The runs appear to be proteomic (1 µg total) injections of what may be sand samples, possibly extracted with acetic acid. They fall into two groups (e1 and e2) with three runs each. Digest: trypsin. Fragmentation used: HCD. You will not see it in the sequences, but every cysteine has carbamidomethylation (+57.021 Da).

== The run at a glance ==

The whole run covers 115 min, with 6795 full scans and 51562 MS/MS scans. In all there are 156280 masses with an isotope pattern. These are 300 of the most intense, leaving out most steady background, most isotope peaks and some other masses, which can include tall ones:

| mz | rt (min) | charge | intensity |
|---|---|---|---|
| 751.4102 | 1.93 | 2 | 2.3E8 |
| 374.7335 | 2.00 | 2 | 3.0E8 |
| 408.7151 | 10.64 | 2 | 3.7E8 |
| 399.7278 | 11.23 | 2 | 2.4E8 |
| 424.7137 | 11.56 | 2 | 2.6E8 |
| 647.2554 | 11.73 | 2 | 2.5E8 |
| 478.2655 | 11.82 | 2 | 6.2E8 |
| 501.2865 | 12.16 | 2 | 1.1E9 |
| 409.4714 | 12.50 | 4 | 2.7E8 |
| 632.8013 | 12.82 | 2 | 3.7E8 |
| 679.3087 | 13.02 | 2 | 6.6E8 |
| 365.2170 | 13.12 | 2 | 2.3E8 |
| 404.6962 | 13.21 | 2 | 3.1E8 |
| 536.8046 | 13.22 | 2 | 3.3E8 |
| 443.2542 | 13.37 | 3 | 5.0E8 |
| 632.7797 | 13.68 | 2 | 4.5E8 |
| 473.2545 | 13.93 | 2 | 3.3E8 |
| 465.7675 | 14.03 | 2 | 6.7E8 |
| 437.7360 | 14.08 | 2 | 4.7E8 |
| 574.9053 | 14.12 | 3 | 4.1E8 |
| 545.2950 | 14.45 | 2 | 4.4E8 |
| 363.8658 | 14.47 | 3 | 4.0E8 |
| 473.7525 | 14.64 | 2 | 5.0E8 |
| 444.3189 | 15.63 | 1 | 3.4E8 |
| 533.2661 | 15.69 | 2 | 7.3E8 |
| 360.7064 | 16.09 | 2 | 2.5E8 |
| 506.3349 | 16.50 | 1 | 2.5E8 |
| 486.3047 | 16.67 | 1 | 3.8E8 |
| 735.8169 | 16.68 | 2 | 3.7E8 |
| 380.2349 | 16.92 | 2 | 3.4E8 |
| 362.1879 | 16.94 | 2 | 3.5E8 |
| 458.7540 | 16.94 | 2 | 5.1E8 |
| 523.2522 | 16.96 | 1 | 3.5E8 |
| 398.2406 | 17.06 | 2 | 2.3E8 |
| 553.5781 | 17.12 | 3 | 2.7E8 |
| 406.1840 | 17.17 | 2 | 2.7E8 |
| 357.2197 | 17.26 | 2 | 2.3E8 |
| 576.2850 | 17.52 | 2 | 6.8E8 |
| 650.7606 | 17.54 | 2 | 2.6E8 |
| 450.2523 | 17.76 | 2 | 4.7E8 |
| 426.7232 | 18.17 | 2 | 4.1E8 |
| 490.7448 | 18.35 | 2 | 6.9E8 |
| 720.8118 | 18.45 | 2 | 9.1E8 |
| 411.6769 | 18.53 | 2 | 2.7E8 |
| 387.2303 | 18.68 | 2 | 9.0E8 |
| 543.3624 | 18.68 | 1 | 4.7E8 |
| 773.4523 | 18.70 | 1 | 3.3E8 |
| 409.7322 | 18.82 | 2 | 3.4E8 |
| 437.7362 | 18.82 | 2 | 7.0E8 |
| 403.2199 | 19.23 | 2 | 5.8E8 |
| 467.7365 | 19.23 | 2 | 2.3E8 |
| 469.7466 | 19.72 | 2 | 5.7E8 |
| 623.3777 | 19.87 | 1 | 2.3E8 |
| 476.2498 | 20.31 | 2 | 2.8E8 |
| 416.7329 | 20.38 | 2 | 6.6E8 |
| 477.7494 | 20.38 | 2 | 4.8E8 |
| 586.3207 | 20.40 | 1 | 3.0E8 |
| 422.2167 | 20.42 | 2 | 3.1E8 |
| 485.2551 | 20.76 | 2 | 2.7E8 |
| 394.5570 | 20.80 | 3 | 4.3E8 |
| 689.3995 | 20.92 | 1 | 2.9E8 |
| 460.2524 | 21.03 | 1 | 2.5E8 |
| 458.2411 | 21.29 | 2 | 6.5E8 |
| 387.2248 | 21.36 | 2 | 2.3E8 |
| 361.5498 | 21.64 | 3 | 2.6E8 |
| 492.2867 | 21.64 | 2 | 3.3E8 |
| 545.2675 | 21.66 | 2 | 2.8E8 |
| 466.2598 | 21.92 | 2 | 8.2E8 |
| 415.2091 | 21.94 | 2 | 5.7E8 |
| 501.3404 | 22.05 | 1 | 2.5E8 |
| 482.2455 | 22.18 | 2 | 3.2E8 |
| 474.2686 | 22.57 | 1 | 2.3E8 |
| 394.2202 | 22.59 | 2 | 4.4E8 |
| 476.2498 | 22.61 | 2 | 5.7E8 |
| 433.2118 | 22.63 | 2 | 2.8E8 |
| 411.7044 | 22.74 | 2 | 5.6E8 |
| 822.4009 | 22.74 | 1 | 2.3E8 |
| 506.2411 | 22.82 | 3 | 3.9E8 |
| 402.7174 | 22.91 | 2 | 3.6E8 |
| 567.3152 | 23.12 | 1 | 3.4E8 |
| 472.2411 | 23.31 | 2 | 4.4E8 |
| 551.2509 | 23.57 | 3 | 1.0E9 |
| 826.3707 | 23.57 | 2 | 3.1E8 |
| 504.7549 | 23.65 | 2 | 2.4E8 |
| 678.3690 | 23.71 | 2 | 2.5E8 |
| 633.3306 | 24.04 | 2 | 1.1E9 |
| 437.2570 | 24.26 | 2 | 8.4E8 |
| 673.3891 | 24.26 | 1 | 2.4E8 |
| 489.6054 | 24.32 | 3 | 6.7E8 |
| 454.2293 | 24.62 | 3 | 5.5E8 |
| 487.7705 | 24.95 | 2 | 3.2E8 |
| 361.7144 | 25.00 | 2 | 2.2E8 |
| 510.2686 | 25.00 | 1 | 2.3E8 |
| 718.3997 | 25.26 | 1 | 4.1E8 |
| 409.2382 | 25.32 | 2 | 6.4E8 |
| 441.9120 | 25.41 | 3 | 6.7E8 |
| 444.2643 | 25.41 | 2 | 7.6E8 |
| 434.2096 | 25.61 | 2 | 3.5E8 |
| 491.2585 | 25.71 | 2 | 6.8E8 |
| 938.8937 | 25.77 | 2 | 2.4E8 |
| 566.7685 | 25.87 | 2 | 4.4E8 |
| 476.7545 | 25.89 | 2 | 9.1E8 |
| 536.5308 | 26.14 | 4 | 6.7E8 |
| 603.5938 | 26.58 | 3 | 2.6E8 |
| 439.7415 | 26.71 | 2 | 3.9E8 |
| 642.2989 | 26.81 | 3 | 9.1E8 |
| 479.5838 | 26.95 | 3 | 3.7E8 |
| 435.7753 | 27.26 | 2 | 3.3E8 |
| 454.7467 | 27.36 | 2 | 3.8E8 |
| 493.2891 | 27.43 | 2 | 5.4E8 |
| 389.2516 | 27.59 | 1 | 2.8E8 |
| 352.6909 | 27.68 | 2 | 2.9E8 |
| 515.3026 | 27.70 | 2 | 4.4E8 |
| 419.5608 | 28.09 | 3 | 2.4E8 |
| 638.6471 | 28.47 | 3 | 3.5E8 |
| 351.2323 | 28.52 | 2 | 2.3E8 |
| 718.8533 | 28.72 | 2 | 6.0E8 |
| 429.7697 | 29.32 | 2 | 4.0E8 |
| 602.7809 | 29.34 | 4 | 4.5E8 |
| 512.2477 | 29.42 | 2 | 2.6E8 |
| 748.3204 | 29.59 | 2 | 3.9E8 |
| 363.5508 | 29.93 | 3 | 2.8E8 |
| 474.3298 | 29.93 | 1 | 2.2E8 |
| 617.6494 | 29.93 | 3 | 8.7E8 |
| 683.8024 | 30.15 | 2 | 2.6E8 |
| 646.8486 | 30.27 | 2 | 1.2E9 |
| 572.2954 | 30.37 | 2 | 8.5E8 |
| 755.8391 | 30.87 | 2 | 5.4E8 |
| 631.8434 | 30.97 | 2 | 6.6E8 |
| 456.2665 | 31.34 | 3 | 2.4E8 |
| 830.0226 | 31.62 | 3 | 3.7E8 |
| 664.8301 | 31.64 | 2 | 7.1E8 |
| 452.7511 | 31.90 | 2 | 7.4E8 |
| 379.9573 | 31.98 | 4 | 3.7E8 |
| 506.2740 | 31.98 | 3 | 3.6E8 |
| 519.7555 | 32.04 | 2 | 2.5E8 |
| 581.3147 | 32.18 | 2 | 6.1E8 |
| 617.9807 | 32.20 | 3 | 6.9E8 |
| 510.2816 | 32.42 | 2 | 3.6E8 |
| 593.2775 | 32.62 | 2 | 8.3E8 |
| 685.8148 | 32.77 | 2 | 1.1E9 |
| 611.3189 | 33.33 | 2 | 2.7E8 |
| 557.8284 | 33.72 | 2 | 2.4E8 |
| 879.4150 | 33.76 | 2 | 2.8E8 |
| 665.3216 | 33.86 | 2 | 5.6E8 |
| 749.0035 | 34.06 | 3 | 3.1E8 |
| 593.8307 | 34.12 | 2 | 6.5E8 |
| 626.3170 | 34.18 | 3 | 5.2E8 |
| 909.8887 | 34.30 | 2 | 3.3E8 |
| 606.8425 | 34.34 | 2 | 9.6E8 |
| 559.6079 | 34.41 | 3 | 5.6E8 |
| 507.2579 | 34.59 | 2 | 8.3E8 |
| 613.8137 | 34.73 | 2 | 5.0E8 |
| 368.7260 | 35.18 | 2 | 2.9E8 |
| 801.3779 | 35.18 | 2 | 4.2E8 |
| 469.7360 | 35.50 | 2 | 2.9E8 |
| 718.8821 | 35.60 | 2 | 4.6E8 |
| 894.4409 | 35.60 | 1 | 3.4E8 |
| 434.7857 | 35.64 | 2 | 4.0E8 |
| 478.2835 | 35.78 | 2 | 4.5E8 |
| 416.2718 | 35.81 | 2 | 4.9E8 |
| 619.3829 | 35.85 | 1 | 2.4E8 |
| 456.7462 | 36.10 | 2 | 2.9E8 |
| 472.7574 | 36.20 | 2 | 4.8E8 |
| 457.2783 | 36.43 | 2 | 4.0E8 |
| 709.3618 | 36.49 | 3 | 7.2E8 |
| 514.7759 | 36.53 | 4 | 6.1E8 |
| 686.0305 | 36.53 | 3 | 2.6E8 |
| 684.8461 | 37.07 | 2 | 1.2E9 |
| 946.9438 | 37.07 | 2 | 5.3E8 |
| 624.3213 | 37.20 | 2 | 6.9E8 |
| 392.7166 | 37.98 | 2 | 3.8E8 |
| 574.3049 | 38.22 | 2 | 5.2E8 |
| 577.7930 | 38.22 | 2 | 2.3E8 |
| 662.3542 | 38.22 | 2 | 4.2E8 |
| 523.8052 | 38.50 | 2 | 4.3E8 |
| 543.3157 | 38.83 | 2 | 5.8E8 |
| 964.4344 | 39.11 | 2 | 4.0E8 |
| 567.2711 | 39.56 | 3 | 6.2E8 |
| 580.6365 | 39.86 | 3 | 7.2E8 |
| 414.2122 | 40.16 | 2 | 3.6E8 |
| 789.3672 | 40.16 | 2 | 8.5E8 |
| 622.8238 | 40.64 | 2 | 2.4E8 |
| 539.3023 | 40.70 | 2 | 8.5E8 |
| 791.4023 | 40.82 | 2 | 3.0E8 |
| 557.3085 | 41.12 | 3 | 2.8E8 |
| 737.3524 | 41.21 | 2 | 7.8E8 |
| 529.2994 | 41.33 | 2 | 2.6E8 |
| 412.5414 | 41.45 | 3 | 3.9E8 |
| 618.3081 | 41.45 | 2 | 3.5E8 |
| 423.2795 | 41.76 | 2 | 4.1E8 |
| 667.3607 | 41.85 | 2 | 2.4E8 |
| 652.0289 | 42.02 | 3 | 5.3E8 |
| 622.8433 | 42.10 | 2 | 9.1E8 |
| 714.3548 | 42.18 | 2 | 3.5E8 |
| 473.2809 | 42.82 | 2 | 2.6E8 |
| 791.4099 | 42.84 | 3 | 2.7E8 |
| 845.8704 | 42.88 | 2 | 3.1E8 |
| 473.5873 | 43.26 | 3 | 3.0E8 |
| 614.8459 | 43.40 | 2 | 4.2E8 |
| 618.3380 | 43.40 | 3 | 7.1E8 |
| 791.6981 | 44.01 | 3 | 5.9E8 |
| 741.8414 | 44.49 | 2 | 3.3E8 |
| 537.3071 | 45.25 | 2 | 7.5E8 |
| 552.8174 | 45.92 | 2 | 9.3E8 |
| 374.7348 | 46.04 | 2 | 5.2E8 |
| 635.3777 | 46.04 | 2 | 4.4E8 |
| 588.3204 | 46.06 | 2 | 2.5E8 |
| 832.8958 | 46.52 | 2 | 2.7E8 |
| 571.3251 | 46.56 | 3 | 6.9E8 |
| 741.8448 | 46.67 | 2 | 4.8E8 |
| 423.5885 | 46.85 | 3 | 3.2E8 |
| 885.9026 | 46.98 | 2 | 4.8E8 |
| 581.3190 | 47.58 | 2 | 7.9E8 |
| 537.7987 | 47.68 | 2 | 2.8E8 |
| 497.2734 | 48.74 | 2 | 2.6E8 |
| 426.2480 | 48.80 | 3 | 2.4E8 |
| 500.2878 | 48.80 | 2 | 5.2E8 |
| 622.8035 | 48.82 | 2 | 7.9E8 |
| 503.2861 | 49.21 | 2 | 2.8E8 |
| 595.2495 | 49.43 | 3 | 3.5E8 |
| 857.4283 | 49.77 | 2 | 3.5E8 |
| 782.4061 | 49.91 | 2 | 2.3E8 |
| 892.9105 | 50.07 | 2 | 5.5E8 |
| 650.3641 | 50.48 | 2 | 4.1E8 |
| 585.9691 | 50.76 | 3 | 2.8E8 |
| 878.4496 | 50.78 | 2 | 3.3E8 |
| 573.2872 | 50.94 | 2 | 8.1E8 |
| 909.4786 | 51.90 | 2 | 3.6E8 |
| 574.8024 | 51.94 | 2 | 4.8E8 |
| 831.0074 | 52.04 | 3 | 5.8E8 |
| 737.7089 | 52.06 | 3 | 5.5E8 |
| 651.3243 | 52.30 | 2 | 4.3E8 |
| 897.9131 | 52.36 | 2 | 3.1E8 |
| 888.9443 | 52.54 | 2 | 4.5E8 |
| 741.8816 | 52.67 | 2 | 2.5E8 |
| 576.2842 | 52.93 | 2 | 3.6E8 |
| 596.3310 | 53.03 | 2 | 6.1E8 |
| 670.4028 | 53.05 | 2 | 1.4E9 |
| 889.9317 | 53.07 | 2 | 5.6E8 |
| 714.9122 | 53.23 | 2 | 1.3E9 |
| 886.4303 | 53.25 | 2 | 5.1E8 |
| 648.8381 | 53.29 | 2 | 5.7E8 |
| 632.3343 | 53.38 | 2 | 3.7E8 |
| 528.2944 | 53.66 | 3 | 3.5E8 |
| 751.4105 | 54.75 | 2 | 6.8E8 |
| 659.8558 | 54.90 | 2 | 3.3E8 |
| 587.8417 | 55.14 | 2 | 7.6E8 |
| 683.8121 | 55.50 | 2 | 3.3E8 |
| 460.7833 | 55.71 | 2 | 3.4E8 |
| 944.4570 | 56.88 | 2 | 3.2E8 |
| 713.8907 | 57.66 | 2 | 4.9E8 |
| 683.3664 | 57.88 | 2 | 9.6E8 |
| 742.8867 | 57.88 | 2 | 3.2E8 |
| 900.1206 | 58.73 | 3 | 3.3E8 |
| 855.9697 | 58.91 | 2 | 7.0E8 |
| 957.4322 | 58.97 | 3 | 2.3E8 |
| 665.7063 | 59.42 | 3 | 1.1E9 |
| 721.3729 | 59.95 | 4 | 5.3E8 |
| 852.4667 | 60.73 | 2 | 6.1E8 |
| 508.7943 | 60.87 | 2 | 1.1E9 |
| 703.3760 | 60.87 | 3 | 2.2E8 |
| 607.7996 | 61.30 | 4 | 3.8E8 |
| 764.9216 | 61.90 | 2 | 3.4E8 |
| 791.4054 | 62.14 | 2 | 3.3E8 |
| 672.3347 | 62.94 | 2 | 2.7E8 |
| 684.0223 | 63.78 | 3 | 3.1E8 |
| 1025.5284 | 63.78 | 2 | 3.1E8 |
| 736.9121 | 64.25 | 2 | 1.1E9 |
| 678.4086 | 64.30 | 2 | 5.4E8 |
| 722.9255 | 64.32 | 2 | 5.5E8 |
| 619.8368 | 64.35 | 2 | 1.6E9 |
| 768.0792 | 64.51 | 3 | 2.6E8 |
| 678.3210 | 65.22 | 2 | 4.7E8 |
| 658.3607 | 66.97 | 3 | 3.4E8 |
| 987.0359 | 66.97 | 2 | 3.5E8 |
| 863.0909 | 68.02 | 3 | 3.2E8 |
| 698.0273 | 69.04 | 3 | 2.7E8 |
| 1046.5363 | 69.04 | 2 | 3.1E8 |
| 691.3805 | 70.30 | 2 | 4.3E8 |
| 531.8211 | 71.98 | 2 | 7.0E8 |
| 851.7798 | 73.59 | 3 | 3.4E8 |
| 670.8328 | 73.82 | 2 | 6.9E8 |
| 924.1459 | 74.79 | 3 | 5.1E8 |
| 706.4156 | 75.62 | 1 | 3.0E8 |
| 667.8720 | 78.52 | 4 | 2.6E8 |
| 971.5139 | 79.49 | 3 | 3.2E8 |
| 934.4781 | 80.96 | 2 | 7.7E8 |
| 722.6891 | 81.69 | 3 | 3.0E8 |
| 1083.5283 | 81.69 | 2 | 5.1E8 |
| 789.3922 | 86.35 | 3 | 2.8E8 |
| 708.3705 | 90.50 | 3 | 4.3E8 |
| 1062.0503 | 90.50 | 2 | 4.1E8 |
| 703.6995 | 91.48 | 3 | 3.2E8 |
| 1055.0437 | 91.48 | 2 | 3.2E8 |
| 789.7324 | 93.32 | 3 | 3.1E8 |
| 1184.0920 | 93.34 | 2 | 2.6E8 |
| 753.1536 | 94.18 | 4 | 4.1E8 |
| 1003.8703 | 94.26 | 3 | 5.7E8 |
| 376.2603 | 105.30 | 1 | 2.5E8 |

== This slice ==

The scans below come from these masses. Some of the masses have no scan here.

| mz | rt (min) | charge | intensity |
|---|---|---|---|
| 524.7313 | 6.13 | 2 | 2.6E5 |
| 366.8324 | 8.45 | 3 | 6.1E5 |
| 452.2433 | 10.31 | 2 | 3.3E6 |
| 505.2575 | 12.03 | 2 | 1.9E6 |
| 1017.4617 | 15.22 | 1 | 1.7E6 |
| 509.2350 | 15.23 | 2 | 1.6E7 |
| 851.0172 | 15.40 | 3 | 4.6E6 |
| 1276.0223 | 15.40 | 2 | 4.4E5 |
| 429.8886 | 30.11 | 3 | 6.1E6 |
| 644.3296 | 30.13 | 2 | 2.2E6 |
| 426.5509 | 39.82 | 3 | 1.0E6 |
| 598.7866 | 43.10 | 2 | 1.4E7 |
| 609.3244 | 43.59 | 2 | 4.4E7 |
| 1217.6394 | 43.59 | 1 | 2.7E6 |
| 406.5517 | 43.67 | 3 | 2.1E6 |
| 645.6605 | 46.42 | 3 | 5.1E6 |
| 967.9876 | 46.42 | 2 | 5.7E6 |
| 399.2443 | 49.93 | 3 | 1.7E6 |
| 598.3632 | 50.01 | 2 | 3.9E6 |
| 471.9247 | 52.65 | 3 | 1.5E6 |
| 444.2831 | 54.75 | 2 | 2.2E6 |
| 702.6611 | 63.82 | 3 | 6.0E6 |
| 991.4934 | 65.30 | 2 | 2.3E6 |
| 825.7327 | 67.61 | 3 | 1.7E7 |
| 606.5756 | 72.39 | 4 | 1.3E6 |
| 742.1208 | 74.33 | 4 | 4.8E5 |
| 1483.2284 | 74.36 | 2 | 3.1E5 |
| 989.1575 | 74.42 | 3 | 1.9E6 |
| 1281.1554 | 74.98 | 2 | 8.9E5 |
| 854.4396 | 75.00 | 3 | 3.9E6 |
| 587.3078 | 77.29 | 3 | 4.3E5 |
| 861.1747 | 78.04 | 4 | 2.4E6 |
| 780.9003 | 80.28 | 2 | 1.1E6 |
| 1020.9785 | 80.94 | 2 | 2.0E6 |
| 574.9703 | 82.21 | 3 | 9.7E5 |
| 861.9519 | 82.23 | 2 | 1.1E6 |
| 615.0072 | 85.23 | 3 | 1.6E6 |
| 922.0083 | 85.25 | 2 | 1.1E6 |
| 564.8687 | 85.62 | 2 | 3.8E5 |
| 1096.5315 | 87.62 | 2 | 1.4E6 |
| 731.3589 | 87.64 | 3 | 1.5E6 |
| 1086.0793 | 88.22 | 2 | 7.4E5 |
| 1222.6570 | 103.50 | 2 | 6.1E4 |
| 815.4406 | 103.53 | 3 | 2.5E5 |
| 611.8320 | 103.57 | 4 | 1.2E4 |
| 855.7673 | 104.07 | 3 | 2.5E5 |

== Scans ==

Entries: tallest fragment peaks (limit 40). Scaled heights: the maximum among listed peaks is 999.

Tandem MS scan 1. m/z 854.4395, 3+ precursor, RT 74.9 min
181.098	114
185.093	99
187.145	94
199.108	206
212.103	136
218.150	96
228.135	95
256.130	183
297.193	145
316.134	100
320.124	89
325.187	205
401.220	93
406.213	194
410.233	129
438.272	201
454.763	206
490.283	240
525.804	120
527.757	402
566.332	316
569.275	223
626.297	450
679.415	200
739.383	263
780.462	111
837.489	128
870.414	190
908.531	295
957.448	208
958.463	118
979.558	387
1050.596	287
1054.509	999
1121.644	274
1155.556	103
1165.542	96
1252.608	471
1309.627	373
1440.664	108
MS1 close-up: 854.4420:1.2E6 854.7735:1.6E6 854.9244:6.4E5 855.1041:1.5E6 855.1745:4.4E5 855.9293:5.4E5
Fragment assignments:
y2 +AK 218.150
y4 +GM 406.213
y5 +Y 569.275
y6 +G 626.297
y7 +I 739.383
y8 +M 870.414
y9 +S 957.448
y10 +P 1054.509
y10²⁺ 527.757
y11 +T 1155.556
y12 +P 1252.608
y13 +G 1309.627
y14 +M 1440.664
b3 +PGG 212.103
b4 +L 325.187
b5 +L 438.272
b6 +Q 566.332
b7 +L 679.415
b8 +T 780.462
b9 +G 837.489
b11 +AA 979.558
b12 +A 1050.596
a4 297.193
internal PT-H2O 181.098
internal PS 185.093
internal PT 199.108
internal GGL 228.135
internal GPT 256.130
internal PSM 316.134
ID: PGGLLQLTGAAAAMGPTPSMIGYGMAK
How sure: 99%

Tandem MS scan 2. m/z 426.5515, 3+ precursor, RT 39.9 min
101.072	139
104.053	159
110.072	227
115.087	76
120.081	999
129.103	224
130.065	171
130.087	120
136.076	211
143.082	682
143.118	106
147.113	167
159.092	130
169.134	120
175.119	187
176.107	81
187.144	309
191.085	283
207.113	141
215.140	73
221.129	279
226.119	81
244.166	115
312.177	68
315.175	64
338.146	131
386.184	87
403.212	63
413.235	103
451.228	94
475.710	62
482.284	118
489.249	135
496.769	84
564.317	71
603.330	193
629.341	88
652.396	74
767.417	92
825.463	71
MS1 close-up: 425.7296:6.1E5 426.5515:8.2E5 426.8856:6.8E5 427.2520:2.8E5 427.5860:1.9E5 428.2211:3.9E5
Fragment assignments:
y1 +K 147.113
y2 +P 244.166
y5 +HFT 629.341
y5²⁺ 315.175
y7 +PV 825.463
y7²⁺ 413.235
y1-H2O 129.103
y1-NH3 130.087
a2 191.085
internal HFT 386.184
imm. M 104.053
imm. H 110.072
imm. F 120.081
ID: SMFSPVHFTPK
How sure: 90%

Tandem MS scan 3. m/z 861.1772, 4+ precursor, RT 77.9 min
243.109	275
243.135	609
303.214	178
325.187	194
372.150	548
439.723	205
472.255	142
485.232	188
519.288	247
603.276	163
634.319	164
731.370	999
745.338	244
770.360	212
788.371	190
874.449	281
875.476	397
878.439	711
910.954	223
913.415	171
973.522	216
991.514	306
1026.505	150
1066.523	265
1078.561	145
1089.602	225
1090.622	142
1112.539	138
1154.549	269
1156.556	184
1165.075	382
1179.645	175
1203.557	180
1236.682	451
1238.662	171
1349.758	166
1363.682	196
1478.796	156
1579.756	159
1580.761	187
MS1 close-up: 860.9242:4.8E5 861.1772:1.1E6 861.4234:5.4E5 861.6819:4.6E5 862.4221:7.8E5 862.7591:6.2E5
Fragment assignments:
y2 +RK 303.214
y4 +TD 519.288
y5 +D 634.319
y6 +P 731.370
y7 +F 878.439
y7²⁺ 439.723
y8 +I 991.514
y12 1363.682
y14 +SE 1579.756
y16²⁺ +LQ 910.954
y20²⁺ 1165.075
b2 +IE 243.135
b7 788.371
b10 +PLN 1112.539
y8-H2O 973.522
y20-NH3²⁺ 1156.556
b7-H2O 770.360
internal PLN 325.187
y14+i 1580.761
ID: IEVETESPLNPTFYLQSESGDLIFPDTDRK with an M+1 precursor
How sure: 90%

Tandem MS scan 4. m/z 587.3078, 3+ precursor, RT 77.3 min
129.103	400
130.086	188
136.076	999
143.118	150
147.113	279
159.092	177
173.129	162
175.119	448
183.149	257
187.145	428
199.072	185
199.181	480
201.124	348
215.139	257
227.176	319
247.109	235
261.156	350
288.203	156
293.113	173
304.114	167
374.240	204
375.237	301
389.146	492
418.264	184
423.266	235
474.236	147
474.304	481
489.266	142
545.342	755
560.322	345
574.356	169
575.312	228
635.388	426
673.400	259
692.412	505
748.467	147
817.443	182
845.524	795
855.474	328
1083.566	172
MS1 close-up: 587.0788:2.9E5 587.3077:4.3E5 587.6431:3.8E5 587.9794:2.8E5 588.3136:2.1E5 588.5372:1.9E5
Fragment assignments:
y1 +R 175.119
y3 +VT 375.237
y4 +V 474.304
y5 +A 545.342
y6 +F 692.412
y7 +Y 855.474
y9 +PM 1083.566
b2 +IL 227.176
a2 199.181
internal TSD 304.114
imm. Y 136.076
ID: ILTSDFPMYFAVVTR
How sure: 99%

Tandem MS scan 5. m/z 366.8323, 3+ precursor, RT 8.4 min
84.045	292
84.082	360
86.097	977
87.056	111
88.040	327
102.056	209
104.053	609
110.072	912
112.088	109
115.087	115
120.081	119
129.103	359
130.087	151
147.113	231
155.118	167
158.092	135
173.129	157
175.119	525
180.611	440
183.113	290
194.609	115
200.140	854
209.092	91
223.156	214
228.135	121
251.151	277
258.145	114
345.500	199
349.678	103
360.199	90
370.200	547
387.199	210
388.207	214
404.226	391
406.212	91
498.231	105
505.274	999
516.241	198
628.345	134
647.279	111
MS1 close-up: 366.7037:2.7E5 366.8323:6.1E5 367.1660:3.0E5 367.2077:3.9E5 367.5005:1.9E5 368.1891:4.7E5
Fragment assignments:
y1 +R 175.119
b2 +HL 251.151
b3 +H 388.207
b3²⁺ 194.609
y1-NH3 158.092
y5-CH4SO 647.279
b3-H2O 370.200
a2 223.156
precursor-CH4SO³⁺ 345.500
imm. E-H2O 84.045
imm. L/I 86.097
imm. E 102.056
imm. M 104.053
imm. H 110.072
imm. R-NH3 112.088
ID: HLHM[Oxidation]EMER
How sure: 45%
Competing matches: HLHMEM[Oxidation]ER (prob. 45%)
Positional isomers that this scan does not fully resolve.

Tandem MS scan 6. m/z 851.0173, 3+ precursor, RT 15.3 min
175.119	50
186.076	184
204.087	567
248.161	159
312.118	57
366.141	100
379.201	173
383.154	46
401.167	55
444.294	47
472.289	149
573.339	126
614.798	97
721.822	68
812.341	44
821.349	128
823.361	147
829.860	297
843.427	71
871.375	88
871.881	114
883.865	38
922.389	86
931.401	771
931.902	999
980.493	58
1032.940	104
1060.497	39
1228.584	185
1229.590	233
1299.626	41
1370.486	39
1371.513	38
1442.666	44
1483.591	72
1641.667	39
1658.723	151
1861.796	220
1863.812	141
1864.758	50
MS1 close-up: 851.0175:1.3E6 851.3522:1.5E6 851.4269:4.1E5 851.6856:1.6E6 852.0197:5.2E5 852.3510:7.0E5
Fragment assignments:
y2 +TK 248.161
y3 +M 379.201
y7 843.427
y8 +H 980.493
y12²⁺ 721.822
ox HexNAc-H2O 186.076
ox HexNAc 204.087
ox HexHexNAc 366.141
Y0²⁺ 829.860
Y1²⁺ 931.401
Y2²⁺ 1032.940
Y0 1658.723
Y1 1861.796
Y1²⁺+i 931.902
ID: TDSTCN[Glycan:HexNAc2Hex3]HSTYIMTK
How sure: 90%

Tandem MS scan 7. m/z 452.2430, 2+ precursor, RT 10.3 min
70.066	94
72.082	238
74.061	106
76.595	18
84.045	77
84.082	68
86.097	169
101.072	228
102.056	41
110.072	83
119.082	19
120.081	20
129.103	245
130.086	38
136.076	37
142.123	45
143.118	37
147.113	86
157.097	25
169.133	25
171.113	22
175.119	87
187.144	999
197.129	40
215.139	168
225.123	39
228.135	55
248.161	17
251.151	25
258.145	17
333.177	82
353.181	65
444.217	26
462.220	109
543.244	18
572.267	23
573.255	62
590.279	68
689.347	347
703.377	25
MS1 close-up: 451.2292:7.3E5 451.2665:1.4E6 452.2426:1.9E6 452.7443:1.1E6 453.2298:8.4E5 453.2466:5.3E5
Fragment assignments:
y1 +K 147.113
y3 +GE 333.177
y4 +E 462.220
y7 +IGG 689.347
b2 +TI 215.139
y1-H2O 129.103
y1-NH3 130.086
y2-H2O 258.145
b2-H2O 197.129
a1 74.061
a2 187.144
internal IG-CO 143.118
internal IG 171.113
internal IGG 228.135
imm. E-H2O 84.045
imm. K-NH3 84.082
imm. L/I 86.097
imm. E 102.056
ID: TIIGGEGEK
How sure: 70%

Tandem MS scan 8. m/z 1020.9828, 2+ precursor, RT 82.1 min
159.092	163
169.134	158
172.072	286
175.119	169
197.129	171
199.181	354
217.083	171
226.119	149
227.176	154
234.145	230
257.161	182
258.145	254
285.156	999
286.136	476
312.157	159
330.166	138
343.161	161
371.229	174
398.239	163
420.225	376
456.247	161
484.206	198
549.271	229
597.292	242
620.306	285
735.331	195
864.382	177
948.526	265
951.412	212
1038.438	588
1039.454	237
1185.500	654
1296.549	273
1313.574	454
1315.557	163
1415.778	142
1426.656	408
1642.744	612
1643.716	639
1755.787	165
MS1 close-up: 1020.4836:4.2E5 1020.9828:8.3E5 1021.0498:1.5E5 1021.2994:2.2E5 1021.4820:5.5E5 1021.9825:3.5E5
Fragment assignments: nothing assigned
ID: no confident match

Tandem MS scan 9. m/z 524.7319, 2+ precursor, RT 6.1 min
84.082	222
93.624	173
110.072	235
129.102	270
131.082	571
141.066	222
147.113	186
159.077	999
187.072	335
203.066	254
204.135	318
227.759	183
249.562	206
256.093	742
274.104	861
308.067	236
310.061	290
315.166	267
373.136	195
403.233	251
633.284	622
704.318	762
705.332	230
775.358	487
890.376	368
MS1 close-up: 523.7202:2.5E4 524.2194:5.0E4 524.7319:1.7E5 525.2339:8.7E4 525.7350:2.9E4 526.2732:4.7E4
Fragment assignments:
y1 +K 147.113
y2 +G 204.135
y4 +AQ 403.233
y6 +DD 633.284
y7 +A 704.318
y8 +A 775.358
y9 +D 890.376
b2 +AS 159.077
b3 +D 274.104
y1-H2O 129.102
y3-NH3 315.166
b2-H2O 141.066
b3-H2O 256.093
a2 131.082
internal DA 187.072
internal SD 203.066
internal DAAD 373.136
imm. K-NH3 84.082
ID: ASDAADDAQGK
How sure: 99%

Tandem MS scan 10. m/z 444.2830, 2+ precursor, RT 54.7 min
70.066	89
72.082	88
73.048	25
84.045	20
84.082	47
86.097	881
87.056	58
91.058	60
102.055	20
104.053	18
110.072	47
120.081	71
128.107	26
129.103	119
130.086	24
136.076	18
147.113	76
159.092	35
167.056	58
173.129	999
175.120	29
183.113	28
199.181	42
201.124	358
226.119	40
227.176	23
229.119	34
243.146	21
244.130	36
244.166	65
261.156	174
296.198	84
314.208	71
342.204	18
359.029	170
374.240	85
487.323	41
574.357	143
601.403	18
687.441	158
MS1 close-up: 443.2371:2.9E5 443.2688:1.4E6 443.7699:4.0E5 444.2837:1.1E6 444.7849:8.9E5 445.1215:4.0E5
Fragment assignments:
y1 +K 147.113
y2 +N 261.156
y3 +L 374.240
y4 +L 487.323
y4²⁺ 244.166
y5 +S 574.357
y6 +L 687.441
b2 +SL 201.124
b3 +L 314.208
y1-H2O 129.103
y1-NH3 130.086
y2-H2O 243.146
y2-NH3 244.130
b2-H2O 183.113
b3-H2O 296.198
a2 173.129
internal LL-CO 199.181
internal LL 227.176
imm. K-NH3 84.082
imm. L/I 86.097
imm. N 87.056
ID: SLLSLLNK
How sure: 99%

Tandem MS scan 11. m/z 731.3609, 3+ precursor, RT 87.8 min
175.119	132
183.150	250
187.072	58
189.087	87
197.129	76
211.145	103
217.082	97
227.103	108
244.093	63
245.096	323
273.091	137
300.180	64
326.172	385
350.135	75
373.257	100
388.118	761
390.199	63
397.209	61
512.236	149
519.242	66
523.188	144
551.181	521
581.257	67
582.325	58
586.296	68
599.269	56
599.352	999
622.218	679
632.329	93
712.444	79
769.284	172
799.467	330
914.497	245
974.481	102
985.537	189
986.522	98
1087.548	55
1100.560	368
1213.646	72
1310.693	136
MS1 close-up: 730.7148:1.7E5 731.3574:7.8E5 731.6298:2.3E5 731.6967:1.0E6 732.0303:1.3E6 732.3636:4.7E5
Fragment assignments:
y1 +R 175.119
y3 +VV 373.257
y5 +PE 599.352
y5²⁺ 300.180
y6 +I 712.444
y7 +S 799.467
y8 +D 914.497
y9 +A 985.537
y10 +D 1100.560
y11 +I 1213.646
y12 +P 1310.693
b2 +[Delta:H(2)C(2)]-DM 273.091
b3 +D 388.118
b4 +Y 551.181
b5 +A 622.218
b6 +F 769.284
y5-NH3 582.325
a2 245.096
a4 523.188
internal LP-CO 183.150
internal DA 187.072
internal LP 211.145
internal PE 227.103
internal PID 326.172
internal DYA 350.135
internal PIDA 397.209
internal PIDAD 512.236
internal PIDADS 599.269
ID: [Delta:H(2)C(2)]-DMDYAFLPIDADSIPEVVR
How sure: 90%

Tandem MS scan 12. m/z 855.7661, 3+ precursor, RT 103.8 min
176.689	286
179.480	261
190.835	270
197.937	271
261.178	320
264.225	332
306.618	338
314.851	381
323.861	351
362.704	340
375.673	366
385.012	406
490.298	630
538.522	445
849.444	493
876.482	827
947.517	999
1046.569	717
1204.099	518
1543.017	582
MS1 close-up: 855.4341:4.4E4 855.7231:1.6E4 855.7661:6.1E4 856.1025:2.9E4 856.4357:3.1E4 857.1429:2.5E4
Fragment assignments:
y4 490.298
y8 876.482
y9 +A 947.517
y10 +V 1046.569
ID: YVNLSYIGEGAYGMVASALDTITR with an M+1 precursor
How sure: 60%

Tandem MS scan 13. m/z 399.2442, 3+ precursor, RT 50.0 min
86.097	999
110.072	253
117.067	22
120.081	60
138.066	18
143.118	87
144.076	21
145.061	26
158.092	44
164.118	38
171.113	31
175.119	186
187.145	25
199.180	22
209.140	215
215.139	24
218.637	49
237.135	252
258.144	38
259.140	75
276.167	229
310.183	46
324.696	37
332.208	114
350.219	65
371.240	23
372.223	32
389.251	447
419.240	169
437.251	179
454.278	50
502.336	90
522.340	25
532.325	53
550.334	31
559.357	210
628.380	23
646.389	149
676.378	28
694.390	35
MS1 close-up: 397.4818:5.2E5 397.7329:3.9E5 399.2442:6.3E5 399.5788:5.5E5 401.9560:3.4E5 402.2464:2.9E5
Fragment assignments:
y1 +R 175.119
y2 +T 276.167
y3 +L 389.251
y4 +L 502.336
y5 +G 559.357
y6 +S 646.389
b2 +HV 237.135
b3 +L 350.219
b4 +S 437.251
b5 +L 550.334
b7 +SG 694.390
y1-NH3 158.092
y2-NH3 259.140
y3-H2O 371.240
y3-NH3 372.223
y6-H2O 628.380
b3-H2O 332.208
b4-H2O 419.240
b5-H2O 532.325
b6-H2O²⁺ 310.183
b7-H2O 676.378
a2 209.140
a5 522.340
internal SG-CO 117.067
internal GL-CO 143.118
internal SG 145.061
internal GL 171.113
internal LT-CO 187.145
internal LT 215.139
internal LSG 258.144
imm. L/I 86.097
imm. H 110.072
ID: HVLSLSGLLTR
How sure: 99%

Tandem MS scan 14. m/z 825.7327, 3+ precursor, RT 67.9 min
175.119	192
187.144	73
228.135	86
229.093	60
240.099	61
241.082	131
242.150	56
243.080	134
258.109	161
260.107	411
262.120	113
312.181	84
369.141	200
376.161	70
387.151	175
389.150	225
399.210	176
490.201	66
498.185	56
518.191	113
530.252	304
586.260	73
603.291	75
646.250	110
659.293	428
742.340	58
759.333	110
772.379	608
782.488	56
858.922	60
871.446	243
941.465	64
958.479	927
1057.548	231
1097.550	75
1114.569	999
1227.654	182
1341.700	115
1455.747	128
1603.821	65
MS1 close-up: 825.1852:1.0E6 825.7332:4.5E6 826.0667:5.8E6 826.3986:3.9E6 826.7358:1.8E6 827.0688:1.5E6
Fragment assignments:
y1 +R 175.119
y2 +H 312.181
y3 +S 399.210
y4 +M 530.252
y5 +E 659.293
y6 +I 772.379
y7 +V 871.446
y8 +S 958.479
y9 +V 1057.548
y10 +G 1114.569
y11 +L 1227.654
y12 +N 1341.700
y13 +N 1455.747
y15²⁺ +NF 858.922
b2 +MQ 260.107
b3 +E 389.150
b4 +E 518.191
b5 +Q 646.250
b6 +L 759.333
y10-NH3 1097.550
b2-NH3 243.080
a4 490.201
internal LN 228.135
internal NN 229.093
internal QE-H2O 240.099
internal QL 242.150
internal QE 258.109
internal NF 262.120
internal QEE-H2O 369.141
internal NFN 376.161
internal QEE 387.151
ID: MQEEQLNFNNLGVSVIEMSHR
How sure: 99%

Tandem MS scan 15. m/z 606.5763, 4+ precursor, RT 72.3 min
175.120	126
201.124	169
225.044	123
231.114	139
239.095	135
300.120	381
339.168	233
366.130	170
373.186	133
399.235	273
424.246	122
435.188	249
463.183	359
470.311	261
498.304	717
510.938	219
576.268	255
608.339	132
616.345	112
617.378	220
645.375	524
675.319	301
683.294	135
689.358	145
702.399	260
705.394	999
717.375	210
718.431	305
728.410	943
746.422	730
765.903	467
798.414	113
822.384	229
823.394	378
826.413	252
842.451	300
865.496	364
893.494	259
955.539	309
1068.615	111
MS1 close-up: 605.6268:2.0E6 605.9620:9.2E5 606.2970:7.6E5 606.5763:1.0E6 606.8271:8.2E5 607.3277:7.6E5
Fragment assignments:
y5 608.339
y6 +P 705.394
y7 +H 842.451
y8 +L 955.539
y9 +I 1068.615
y10²⁺ +Y 616.345
y12²⁺ +SD 717.375
y13²⁺ +P 765.903
y13³⁺ 510.938
b3 +REI 399.235
b4 +V 498.304
b5 +F 645.375
b6 +T 746.422
b7 +F 893.494
b6-H2O 728.410
a4 470.311
a5 617.378
a7 865.496
internal PSD 300.120
internal SDY 366.130
internal PFQ 373.186
internal PSDY 463.183
internal PSDYI 576.268
ID: REIVFTFPSDYILHPFQSVK
How sure: 99%

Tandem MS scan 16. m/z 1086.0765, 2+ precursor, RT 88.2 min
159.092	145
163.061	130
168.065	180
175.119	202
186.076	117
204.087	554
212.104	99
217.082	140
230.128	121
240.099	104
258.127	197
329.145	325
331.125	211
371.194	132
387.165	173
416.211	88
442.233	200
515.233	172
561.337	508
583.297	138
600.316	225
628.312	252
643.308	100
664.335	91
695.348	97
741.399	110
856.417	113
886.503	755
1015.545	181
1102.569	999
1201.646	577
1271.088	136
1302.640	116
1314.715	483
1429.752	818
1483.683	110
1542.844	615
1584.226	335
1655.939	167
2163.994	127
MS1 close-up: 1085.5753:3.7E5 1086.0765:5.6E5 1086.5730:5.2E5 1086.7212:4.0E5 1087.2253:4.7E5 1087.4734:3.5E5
Fragment assignments:
y1 +R 175.119
y5 561.337
y8 +PLD 886.503
y9 +E 1015.545
y10 +S 1102.569
y11 +V 1201.646
y12 +L 1314.715
y13 +D 1429.752
y14 +I 1542.844
y15 +L 1655.939
b2 +WA 258.127
b3 +E 387.165
b4 +Q 515.233
b5 +L 628.312
b6 +I 741.399
b7 +D 856.417
a2 230.128
a5 600.316
internal SE 217.082
internal AEQ 329.145
internal EQL 371.194
internal AEQL 442.233
imm. W 159.092
ID: WAEQLIDLVSEPLDTTIAR with an M+1 precursor
How sure: 99%

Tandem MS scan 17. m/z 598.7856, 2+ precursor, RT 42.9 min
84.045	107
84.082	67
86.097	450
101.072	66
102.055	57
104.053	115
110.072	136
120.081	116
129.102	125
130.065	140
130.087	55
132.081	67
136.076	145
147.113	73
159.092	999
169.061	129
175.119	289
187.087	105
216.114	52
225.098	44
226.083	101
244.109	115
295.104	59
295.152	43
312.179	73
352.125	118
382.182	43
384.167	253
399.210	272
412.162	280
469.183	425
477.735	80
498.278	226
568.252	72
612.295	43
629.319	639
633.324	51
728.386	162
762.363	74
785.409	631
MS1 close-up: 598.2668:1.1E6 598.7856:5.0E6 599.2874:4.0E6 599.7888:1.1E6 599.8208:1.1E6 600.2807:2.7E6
Fragment assignments:
y1 +R 175.119
y2 +H 312.179
y3 +S 399.210
y4 +V 498.278
y5 +M 629.319
y6 +V 728.386
y7 +G 785.409
b2 +AN[Ammonia-loss] 169.061
b3 +G 226.083
b4 +W 412.162
b5 +G 469.183
b6 +V 568.252
y2-NH3 295.152
y3-NH3 382.182
y5-NH3 612.295
y8-NH3²⁺ 477.735
a4 384.167
internal GW-CO 216.114
internal SH 225.098
internal GW 244.109
imm. M 104.053
imm. H 110.072
imm. W 159.092
ID: AN[Ammonia-loss]GWGVMVSHR
How sure: 70%

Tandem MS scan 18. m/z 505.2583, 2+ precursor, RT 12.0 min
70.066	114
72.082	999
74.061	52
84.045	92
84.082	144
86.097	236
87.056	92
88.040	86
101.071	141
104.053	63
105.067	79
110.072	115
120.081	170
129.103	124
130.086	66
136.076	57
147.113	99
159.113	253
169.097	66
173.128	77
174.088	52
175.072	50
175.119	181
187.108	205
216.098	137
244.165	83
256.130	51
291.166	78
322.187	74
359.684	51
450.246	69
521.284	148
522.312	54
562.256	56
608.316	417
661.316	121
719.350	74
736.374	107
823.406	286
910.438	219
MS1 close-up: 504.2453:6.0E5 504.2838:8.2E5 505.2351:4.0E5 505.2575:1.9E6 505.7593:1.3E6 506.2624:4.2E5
Fragment assignments:
y1 +R 175.119
y2 +F 322.187
y3 +Q 450.246
y4 +A 521.284
y5 +S 608.316
y6 +Q 736.374
y7 +S 823.406
y8 +S 910.438
b2 +VS 187.108
y6-NH3 719.350
y6-H2O²⁺ 359.684
b2-H2O 169.097
b3-H2O 256.130
a2 159.113
internal SS 175.072
internal SQ 216.098
imm. V 72.082
imm. Q-NH3 84.045
imm. Q 101.071
imm. F 120.081
ID: VSSQSAQFR
How sure: 99%

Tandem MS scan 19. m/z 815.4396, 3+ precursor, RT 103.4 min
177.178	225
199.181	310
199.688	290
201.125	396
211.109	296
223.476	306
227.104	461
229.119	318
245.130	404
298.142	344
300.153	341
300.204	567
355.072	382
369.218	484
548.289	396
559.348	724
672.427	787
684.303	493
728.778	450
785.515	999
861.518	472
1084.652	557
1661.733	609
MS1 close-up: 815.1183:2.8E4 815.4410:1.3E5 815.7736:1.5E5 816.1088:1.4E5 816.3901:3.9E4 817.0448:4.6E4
Fragment assignments:
y5 559.348
y6 +L 672.427
y7 +L 785.515
y10 +AEV 1084.652
b2 +LS 201.125
b4 +PA 369.218
internal PEA 298.142
ID: LSPAPFYADTPEAAEVLLADLLK
How sure: 90%

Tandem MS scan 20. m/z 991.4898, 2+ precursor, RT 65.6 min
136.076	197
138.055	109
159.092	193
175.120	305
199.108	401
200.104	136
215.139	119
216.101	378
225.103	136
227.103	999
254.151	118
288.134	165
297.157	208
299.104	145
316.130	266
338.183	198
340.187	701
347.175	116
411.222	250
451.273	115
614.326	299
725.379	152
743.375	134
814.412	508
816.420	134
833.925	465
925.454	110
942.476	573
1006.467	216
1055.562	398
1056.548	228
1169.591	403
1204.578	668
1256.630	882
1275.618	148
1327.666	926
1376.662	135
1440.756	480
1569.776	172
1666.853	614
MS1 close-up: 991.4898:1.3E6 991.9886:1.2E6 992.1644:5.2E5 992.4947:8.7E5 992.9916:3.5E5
Fragment assignments:
y1 +R 175.120
y2 +Y 338.183
y3 +L 451.273
y4 +Y 614.326
y5 +E 743.375
y6 +A 814.412
y7 +Q 942.476
y8 +L 1055.562
y9 +N 1169.591
y10 +S 1256.630
y11 +A 1327.666
y12 +L 1440.756
y13 +E 1569.776
y14 +P 1666.853
y14²⁺ 833.925
b2 +WE 316.130
y7-NH3 925.454
a2 288.134
internal EP-CO 199.108
internal QA 200.104
internal EP 227.103
internal PEL 340.187
internal PELA 411.222
imm. Y 136.076
imm. W 159.092
ID: WEPELASNLQAEYLYR
How sure: 99%

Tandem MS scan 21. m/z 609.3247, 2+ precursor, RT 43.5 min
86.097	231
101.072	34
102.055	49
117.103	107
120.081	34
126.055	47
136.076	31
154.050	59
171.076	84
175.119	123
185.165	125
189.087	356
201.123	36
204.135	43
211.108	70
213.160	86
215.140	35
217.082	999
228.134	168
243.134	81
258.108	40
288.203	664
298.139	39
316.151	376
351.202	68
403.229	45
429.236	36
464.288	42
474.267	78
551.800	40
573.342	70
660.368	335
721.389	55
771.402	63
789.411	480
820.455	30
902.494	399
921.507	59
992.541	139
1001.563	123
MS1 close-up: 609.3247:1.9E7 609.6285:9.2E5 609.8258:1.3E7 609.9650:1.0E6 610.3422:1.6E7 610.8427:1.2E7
Fragment assignments:
y1 +R 175.119
y2 +I 288.203
y3 +D 403.229
y4 +A 474.267
y6 +SV 660.368
y7 +E 789.411
y8 +L 902.494
y9 +V 1001.563
b2 +SE 217.082
b3 +V 316.151
b4 +L 429.236
y7-H2O 771.402
b3-H2O 298.139
a2 189.087
internal VL-CO 185.165
internal VL 213.160
internal LE-CO 215.140
internal LE 243.134
imm. L/I 86.097
imm. E 102.055
ID: SEVLESVADIR
How sure: 99%

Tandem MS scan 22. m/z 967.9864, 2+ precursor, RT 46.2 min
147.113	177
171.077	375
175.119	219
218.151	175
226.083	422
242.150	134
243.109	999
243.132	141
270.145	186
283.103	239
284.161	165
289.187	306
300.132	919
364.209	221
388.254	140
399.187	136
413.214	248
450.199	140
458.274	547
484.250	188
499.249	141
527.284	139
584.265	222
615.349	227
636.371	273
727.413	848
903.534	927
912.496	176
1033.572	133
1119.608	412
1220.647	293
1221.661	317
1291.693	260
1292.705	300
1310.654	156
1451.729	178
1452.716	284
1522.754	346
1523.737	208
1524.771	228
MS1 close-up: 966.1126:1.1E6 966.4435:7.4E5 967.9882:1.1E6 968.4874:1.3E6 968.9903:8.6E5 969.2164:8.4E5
Fragment assignments:
y1 +K 147.113
y2 +A 218.151
y3 +A 289.187
y4 +V 388.254
y6 +TF 636.371
y9 +PGI 903.534
y11 +SE 1119.608
y12 +T 1220.647
y13 +A 1291.693
y14 +C 1451.729
y15 +A 1522.754
b2 +NQ 243.109
b3 +G 300.132
b4 +L 413.214
b5 +A 484.250
b2-NH3 226.083
b3-NH3 283.103
internal GLA 242.150
internal PGITFV 615.349
y12+i 1221.661
y13+i 1292.705
ID: NQGLACATSEPGITFVAAK
How sure: 99%

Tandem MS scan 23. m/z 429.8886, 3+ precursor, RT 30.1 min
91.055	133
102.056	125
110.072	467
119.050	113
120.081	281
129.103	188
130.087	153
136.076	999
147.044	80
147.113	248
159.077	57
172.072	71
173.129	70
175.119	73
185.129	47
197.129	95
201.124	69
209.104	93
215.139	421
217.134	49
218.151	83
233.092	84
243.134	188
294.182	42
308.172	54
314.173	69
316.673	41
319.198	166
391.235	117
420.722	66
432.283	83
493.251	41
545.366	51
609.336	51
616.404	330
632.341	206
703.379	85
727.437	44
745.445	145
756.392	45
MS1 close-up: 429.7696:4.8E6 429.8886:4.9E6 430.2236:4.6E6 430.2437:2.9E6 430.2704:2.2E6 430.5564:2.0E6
Fragment assignments:
y1 +K 147.113
y2 +F 294.182
y3 +P 391.235
y6 +PGS 632.341
y6²⁺ 316.673
y7 +A 703.379
y8²⁺ +H 420.722
y1-H2O 129.103
y1-NH3 130.087
internal NG 172.072
internal HA 209.104
internal GIH 308.172
imm. H 110.072
imm. F 120.081
imm. Y 136.076
ID: YNGIHAPGSPFK
How sure: 99%
Further peaks fit a co-eluting peptide: LEALLTAK [z=2] - y2 218.151, b2 243.134, b3 314.173, y3 319.198, y4 432.283, y5 545.366, y6 616.404, y7 745.445

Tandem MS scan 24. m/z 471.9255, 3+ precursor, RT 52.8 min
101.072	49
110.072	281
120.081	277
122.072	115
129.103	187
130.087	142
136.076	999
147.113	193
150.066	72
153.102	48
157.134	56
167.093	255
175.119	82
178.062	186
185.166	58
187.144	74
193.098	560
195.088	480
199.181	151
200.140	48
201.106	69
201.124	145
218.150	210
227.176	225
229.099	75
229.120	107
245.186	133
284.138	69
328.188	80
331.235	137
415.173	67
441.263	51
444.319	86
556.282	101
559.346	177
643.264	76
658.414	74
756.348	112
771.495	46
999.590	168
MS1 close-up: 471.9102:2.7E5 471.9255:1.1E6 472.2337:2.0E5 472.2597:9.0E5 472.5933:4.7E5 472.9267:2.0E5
Fragment assignments:
y1 +K 147.113
y2 +A 218.150
y3 +L 331.235
y4 +I 444.319
y5 +D 559.346
y6 +V 658.414
y7 +L 771.495
y9 +PM 999.590
b4 415.173
b6 +PM 643.264
b7 +L 756.348
y1-H2O 129.103
y1-NH3 130.087
y2-H2O 200.140
y2-NH3 201.124
a2 193.098
internal GH-CO 167.093
internal GH 195.088
internal IL-CO 199.181
internal PM-CO 201.106
internal IL 227.176
internal PM 229.099
internal DI 229.120
internal LVD 328.188
internal PMLVD 556.282
imm. H 110.072
imm. Y 136.076
ID: GYGHPMLVDILAK
How sure: 99%

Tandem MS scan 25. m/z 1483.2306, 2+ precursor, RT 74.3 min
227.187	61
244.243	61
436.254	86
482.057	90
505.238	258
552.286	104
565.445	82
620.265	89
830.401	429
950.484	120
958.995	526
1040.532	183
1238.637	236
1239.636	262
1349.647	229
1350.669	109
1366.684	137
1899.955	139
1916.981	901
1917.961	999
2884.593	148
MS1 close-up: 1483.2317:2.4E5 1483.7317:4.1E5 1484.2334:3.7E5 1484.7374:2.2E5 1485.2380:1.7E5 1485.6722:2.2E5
Fragment assignments:
y4 505.238
y5 +D 620.265
y7 +PI 830.401
y9 +PL 1040.532
y11 +PT 1238.637
y12 +Q 1366.684
y17 1916.981
y17²⁺ 958.995
y17-NH3 1899.955
y17-NH3²⁺ 950.484
internal PPLQ 436.254
y11+i 1239.636
ID: DLGTSAFEDLPPLQDQPTPLPIDQSDR
How sure: 90%

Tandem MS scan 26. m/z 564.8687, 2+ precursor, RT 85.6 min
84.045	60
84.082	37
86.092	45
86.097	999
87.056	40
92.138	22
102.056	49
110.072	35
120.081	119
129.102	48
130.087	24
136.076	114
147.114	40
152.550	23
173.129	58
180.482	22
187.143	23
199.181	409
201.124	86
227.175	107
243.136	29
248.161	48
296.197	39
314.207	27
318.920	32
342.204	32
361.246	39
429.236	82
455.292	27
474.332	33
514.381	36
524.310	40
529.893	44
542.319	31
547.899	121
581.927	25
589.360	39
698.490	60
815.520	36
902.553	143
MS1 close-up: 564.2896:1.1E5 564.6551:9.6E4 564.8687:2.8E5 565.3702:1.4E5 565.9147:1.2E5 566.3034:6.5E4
Fragment assignments:
y1 +K 147.114
y2 +T 248.161
y3 +L 361.246
y4 +L 474.332
y5 +D 589.360
y7 +LL 815.520
y8 +S 902.553
b2 +LI 227.175
b3 +S 314.207
y1-H2O 129.102
y1-NH3 130.087
b3-H2O 296.197
a2 199.181
internal IS-CO 173.129
internal IS 201.124
internal LLD 342.204
internal SLLD 429.236
internal LLDL 455.292
imm. K-NH3 84.082
imm. L/I 86.097
ID: LISLLDLLTK
How sure: 99%

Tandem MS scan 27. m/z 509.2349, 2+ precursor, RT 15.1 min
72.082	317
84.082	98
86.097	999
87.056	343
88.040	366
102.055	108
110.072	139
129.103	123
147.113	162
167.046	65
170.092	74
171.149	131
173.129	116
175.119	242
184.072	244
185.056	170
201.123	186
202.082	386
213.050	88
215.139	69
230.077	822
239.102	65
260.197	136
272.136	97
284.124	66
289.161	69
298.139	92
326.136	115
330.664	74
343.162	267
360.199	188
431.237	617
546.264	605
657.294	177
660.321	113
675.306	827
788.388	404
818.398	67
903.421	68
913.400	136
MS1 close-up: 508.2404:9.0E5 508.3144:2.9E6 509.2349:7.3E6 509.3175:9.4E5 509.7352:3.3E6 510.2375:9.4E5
Fragment assignments:
y1 +R 175.119
y2 +N 289.161
y3 +A 360.199
y4 +A 431.237
y5 +D 546.264
y6 +E 675.306
y7 +L 788.388
y8 +D 903.421
b2 +ND 230.077
b3 +L 343.162
y2-NH3 272.136
y6-H2O 657.294
b2-NH3 213.050
b3-NH3 326.136
a1 87.056
a2 202.082
imm. L/I 86.097
imm. D 88.040
imm. E 102.055
ID: NDLEDAANR
How sure: 99%

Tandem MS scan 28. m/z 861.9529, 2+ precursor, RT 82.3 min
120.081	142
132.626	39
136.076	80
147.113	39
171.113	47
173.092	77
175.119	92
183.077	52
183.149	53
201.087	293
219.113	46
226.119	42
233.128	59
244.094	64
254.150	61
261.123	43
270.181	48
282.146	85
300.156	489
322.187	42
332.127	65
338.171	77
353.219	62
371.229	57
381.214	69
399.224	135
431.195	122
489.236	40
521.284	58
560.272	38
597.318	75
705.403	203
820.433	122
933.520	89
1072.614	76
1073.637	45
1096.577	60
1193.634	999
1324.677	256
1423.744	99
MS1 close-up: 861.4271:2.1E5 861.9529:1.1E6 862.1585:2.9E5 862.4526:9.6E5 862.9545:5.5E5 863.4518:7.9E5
Fragment assignments:
y1 +R 175.119
y2 +F 322.187
y4 +AQ 521.284
y6 +AL 705.403
y7 +D 820.433
y8 +L 933.520
y9 +Y 1096.577
y10 +P 1193.634
y10²⁺ 597.318
y11 +M 1324.677
y12 +V 1423.744
b2 +EA 201.087
b3 +V 300.156
b4 +V 399.224
b2-H2O 183.077
b3-H2O 282.146
b4-H2O 381.214
a2 173.092
a4 371.229
internal AV 171.113
internal PY-CO 233.128
internal PY 261.123
internal AVV 270.181
internal PYLD 489.236
internal PYLDA 560.272
imm. F 120.081
imm. Y 136.076
ID: EAVVMPYLDALAQFR
How sure: 99%

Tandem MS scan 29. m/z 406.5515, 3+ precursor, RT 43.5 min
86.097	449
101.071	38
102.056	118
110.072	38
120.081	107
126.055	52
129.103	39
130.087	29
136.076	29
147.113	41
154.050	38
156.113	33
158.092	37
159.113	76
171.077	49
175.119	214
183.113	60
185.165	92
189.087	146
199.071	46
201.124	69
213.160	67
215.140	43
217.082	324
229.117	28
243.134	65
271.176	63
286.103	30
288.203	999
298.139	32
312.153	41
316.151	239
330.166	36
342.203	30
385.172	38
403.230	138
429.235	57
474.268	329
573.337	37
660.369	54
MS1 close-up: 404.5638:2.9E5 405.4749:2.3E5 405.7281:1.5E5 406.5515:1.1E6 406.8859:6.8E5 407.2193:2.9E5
The same neutral mass as scan 21, at another charge and at about the same time. Shared peaks include scan 21's b2, b3, b4, y1, y2, y3, y4 and y6.
Fragment assignments:
y1 +R 175.119
y2 +I 288.203
y3 +D 403.230
y4 +A 474.268
y5 +V 573.337
y6 +S 660.369
b2 +SE 217.082
b3 +V 316.151
b4 +L 429.235
y1-NH3 158.092
y2-NH3 271.176
b2-H2O 199.071
b3-H2O 298.139
a2 189.087
internal VL-CO 185.165
internal EV-CO 201.124
internal VL 213.160
internal LE-CO 215.140
internal EV 229.117
internal LE 243.134
internal LES-H2O 312.153
internal LES 330.166
internal EVL 342.203
imm. L/I 86.097
imm. E 102.056
ID: SEVLESVADIR
How sure: 99%

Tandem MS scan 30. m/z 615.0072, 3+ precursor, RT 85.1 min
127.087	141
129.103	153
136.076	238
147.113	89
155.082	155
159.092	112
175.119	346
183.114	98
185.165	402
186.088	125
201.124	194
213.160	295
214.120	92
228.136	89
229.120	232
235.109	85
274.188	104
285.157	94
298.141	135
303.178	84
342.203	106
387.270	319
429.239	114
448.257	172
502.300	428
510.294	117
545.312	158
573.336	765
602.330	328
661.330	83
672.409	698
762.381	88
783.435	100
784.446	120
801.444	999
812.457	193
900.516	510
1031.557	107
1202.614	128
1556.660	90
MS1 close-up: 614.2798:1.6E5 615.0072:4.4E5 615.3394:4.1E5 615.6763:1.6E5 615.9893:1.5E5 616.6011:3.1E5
Fragment assignments:
y1 +R 175.119
y2 +V 274.188
y3 +I 387.270
y4 +D 502.300
y5 +A 573.336
y6 +V 672.409
y7 +E 801.444
y8 +V 900.516
y9 +M 1031.557
y11 +NG 1202.614
b2 +VL 213.160
b3 +E 342.203
b4 +S 429.239
b8 812.457
y7-H2O 783.435
b5-H2O 510.294
a2 185.165
internal VE-CO 201.124
internal LN 228.136
internal VE 229.120
internal LNG 285.157
ID: VLESVLNGMVEVADIVR
How sure: 99%

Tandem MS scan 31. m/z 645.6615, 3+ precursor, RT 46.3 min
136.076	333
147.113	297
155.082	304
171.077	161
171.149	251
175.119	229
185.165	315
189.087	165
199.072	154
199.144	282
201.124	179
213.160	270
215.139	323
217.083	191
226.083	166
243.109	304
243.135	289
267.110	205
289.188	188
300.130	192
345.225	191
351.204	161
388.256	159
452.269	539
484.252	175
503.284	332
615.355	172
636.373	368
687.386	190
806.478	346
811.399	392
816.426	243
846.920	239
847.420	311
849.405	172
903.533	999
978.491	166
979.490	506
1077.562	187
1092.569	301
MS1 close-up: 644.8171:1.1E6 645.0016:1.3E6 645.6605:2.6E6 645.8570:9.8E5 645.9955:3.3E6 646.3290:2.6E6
The same neutral mass as scan 22, in a different charge state and at about the same time. Shared peaks include that scan's b2, b3, b5, y1, y3, y4, y6 and y9.
Fragment assignments:
y1 +K 147.113
y3 +AA 289.188
y4 +V 388.256
y6 +TF 636.373
y8 +GI 806.478
y9 +P 903.533
y9²⁺ 452.269
b2 +NQ 243.109
b3 +G 300.130
b5 +LA 484.252
y2-NH3 201.124
b2-NH3 226.083
internal PGITFV 615.355
ID: NQGLACATSEPGITFVAAK
How sure: 99%

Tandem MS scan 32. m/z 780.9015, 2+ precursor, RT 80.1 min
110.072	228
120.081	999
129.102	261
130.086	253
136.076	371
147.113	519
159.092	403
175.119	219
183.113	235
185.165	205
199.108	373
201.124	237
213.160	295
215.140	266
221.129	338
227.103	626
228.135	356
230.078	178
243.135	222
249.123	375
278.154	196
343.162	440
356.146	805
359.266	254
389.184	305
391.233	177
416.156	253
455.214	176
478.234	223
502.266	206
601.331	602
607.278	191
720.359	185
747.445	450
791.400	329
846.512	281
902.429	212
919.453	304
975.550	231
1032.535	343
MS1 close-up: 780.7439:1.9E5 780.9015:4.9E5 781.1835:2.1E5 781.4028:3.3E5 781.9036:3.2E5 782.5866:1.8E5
Fragment assignments:
y1 +K 147.113
y3 +LV 359.266
y7 747.445
y8 +V 846.512
y9 +E 975.550
y11²⁺ +PE 601.331
y1-H2O 129.102
y1-NH3 130.086
internal PEE 356.146
internal VSAM 389.184
internal PEEV 455.214
imm. F 120.081
ID: [Gln->pyro-Glu]-QFTPEEVSAMVLVK
How sure: 90%

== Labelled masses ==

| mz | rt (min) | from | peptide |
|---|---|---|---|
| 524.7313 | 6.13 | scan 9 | ASDAADDAQGK |
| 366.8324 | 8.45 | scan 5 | HLHM[Oxidation]EMER (site uncertain) |
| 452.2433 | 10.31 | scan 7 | TIIGGEGEK (uncertain) |
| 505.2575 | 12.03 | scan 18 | VSSQSAQFR |
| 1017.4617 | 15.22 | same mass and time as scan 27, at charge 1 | NDLEDAANR |
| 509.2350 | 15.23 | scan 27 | NDLEDAANR |
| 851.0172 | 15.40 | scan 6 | TDSTCN[Glycan:HexNAc2Hex3]HSTYIMTK |
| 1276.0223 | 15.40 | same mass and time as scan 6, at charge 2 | TDSTCN[Glycan:HexNAc2Hex3]HSTYIMTK |
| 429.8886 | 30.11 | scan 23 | YNGIHAPGSPFK |
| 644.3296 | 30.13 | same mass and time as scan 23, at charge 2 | YNGIHAPGSPFK |
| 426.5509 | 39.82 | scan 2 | SMFSPVHFTPK |
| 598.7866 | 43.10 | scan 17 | AN[Ammonia-loss]GWGVMVSHR (uncertain) |
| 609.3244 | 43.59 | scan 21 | SEVLESVADIR |
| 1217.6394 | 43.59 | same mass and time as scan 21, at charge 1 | SEVLESVADIR |
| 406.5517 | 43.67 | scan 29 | SEVLESVADIR |
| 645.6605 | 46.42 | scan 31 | NQGLACATSEPGITFVAAK |
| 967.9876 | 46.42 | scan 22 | NQGLACATSEPGITFVAAK |
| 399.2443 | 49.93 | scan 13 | HVLSLSGLLTR |
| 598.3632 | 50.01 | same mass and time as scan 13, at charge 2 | HVLSLSGLLTR |
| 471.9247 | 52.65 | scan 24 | GYGHPMLVDILAK |
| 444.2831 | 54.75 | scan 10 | SLLSLLNK |
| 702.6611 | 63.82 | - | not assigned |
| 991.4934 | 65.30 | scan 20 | WEPELASNLQAEYLYR |
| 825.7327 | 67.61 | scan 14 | MQEEQLNFNNLGVSVIEMSHR |
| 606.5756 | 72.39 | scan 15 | REIVFTFPSDYILHPFQSVK |
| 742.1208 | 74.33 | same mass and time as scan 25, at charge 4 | DLGTSAFEDLPPLQDQPTPLPIDQSDR |
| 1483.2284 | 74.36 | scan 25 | DLGTSAFEDLPPLQDQPTPLPIDQSDR |
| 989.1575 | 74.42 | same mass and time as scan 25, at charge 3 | DLGTSAFEDLPPLQDQPTPLPIDQSDR |
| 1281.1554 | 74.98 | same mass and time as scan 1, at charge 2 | PGGLLQLTGAAAAMGPTPSMIGYGMAK |
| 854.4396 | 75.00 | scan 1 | PGGLLQLTGAAAAMGPTPSMIGYGMAK |
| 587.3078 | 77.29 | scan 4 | ILTSDFPMYFAVVTR |
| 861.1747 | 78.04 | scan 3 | IEVETESPLNPTFYLQSESGDLIFPDTDRK with an M+1 precursor |
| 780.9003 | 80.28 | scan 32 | [Gln->pyro-Glu]-QFTPEEVSAMVLVK |
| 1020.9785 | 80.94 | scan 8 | not assigned |
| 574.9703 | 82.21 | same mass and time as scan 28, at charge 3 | EAVVMPYLDALAQFR |
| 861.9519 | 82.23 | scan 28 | EAVVMPYLDALAQFR |
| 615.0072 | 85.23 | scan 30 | VLESVLNGMVEVADIVR |
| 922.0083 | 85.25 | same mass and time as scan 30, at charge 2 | VLESVLNGMVEVADIVR |
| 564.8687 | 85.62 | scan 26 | LISLLDLLTK |
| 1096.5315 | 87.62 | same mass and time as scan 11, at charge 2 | [Delta:H(2)C(2)]-DMDYAFLPIDADSIPEVVR |
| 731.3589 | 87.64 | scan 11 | [Delta:H(2)C(2)]-DMDYAFLPIDADSIPEVVR |
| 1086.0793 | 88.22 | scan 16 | WAEQLIDLVSEPLDTTIAR with an M+1 precursor |
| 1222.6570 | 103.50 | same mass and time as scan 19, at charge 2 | LSPAPFYADTPEAAEVLLADLLK |
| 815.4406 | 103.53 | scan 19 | LSPAPFYADTPEAAEVLLADLLK |
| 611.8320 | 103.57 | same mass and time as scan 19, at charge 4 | LSPAPFYADTPEAAEVLLADLLK |
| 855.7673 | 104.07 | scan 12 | YVNLSYIGEGAYGMVASALDTITR with an M+1 precursor (uncertain) |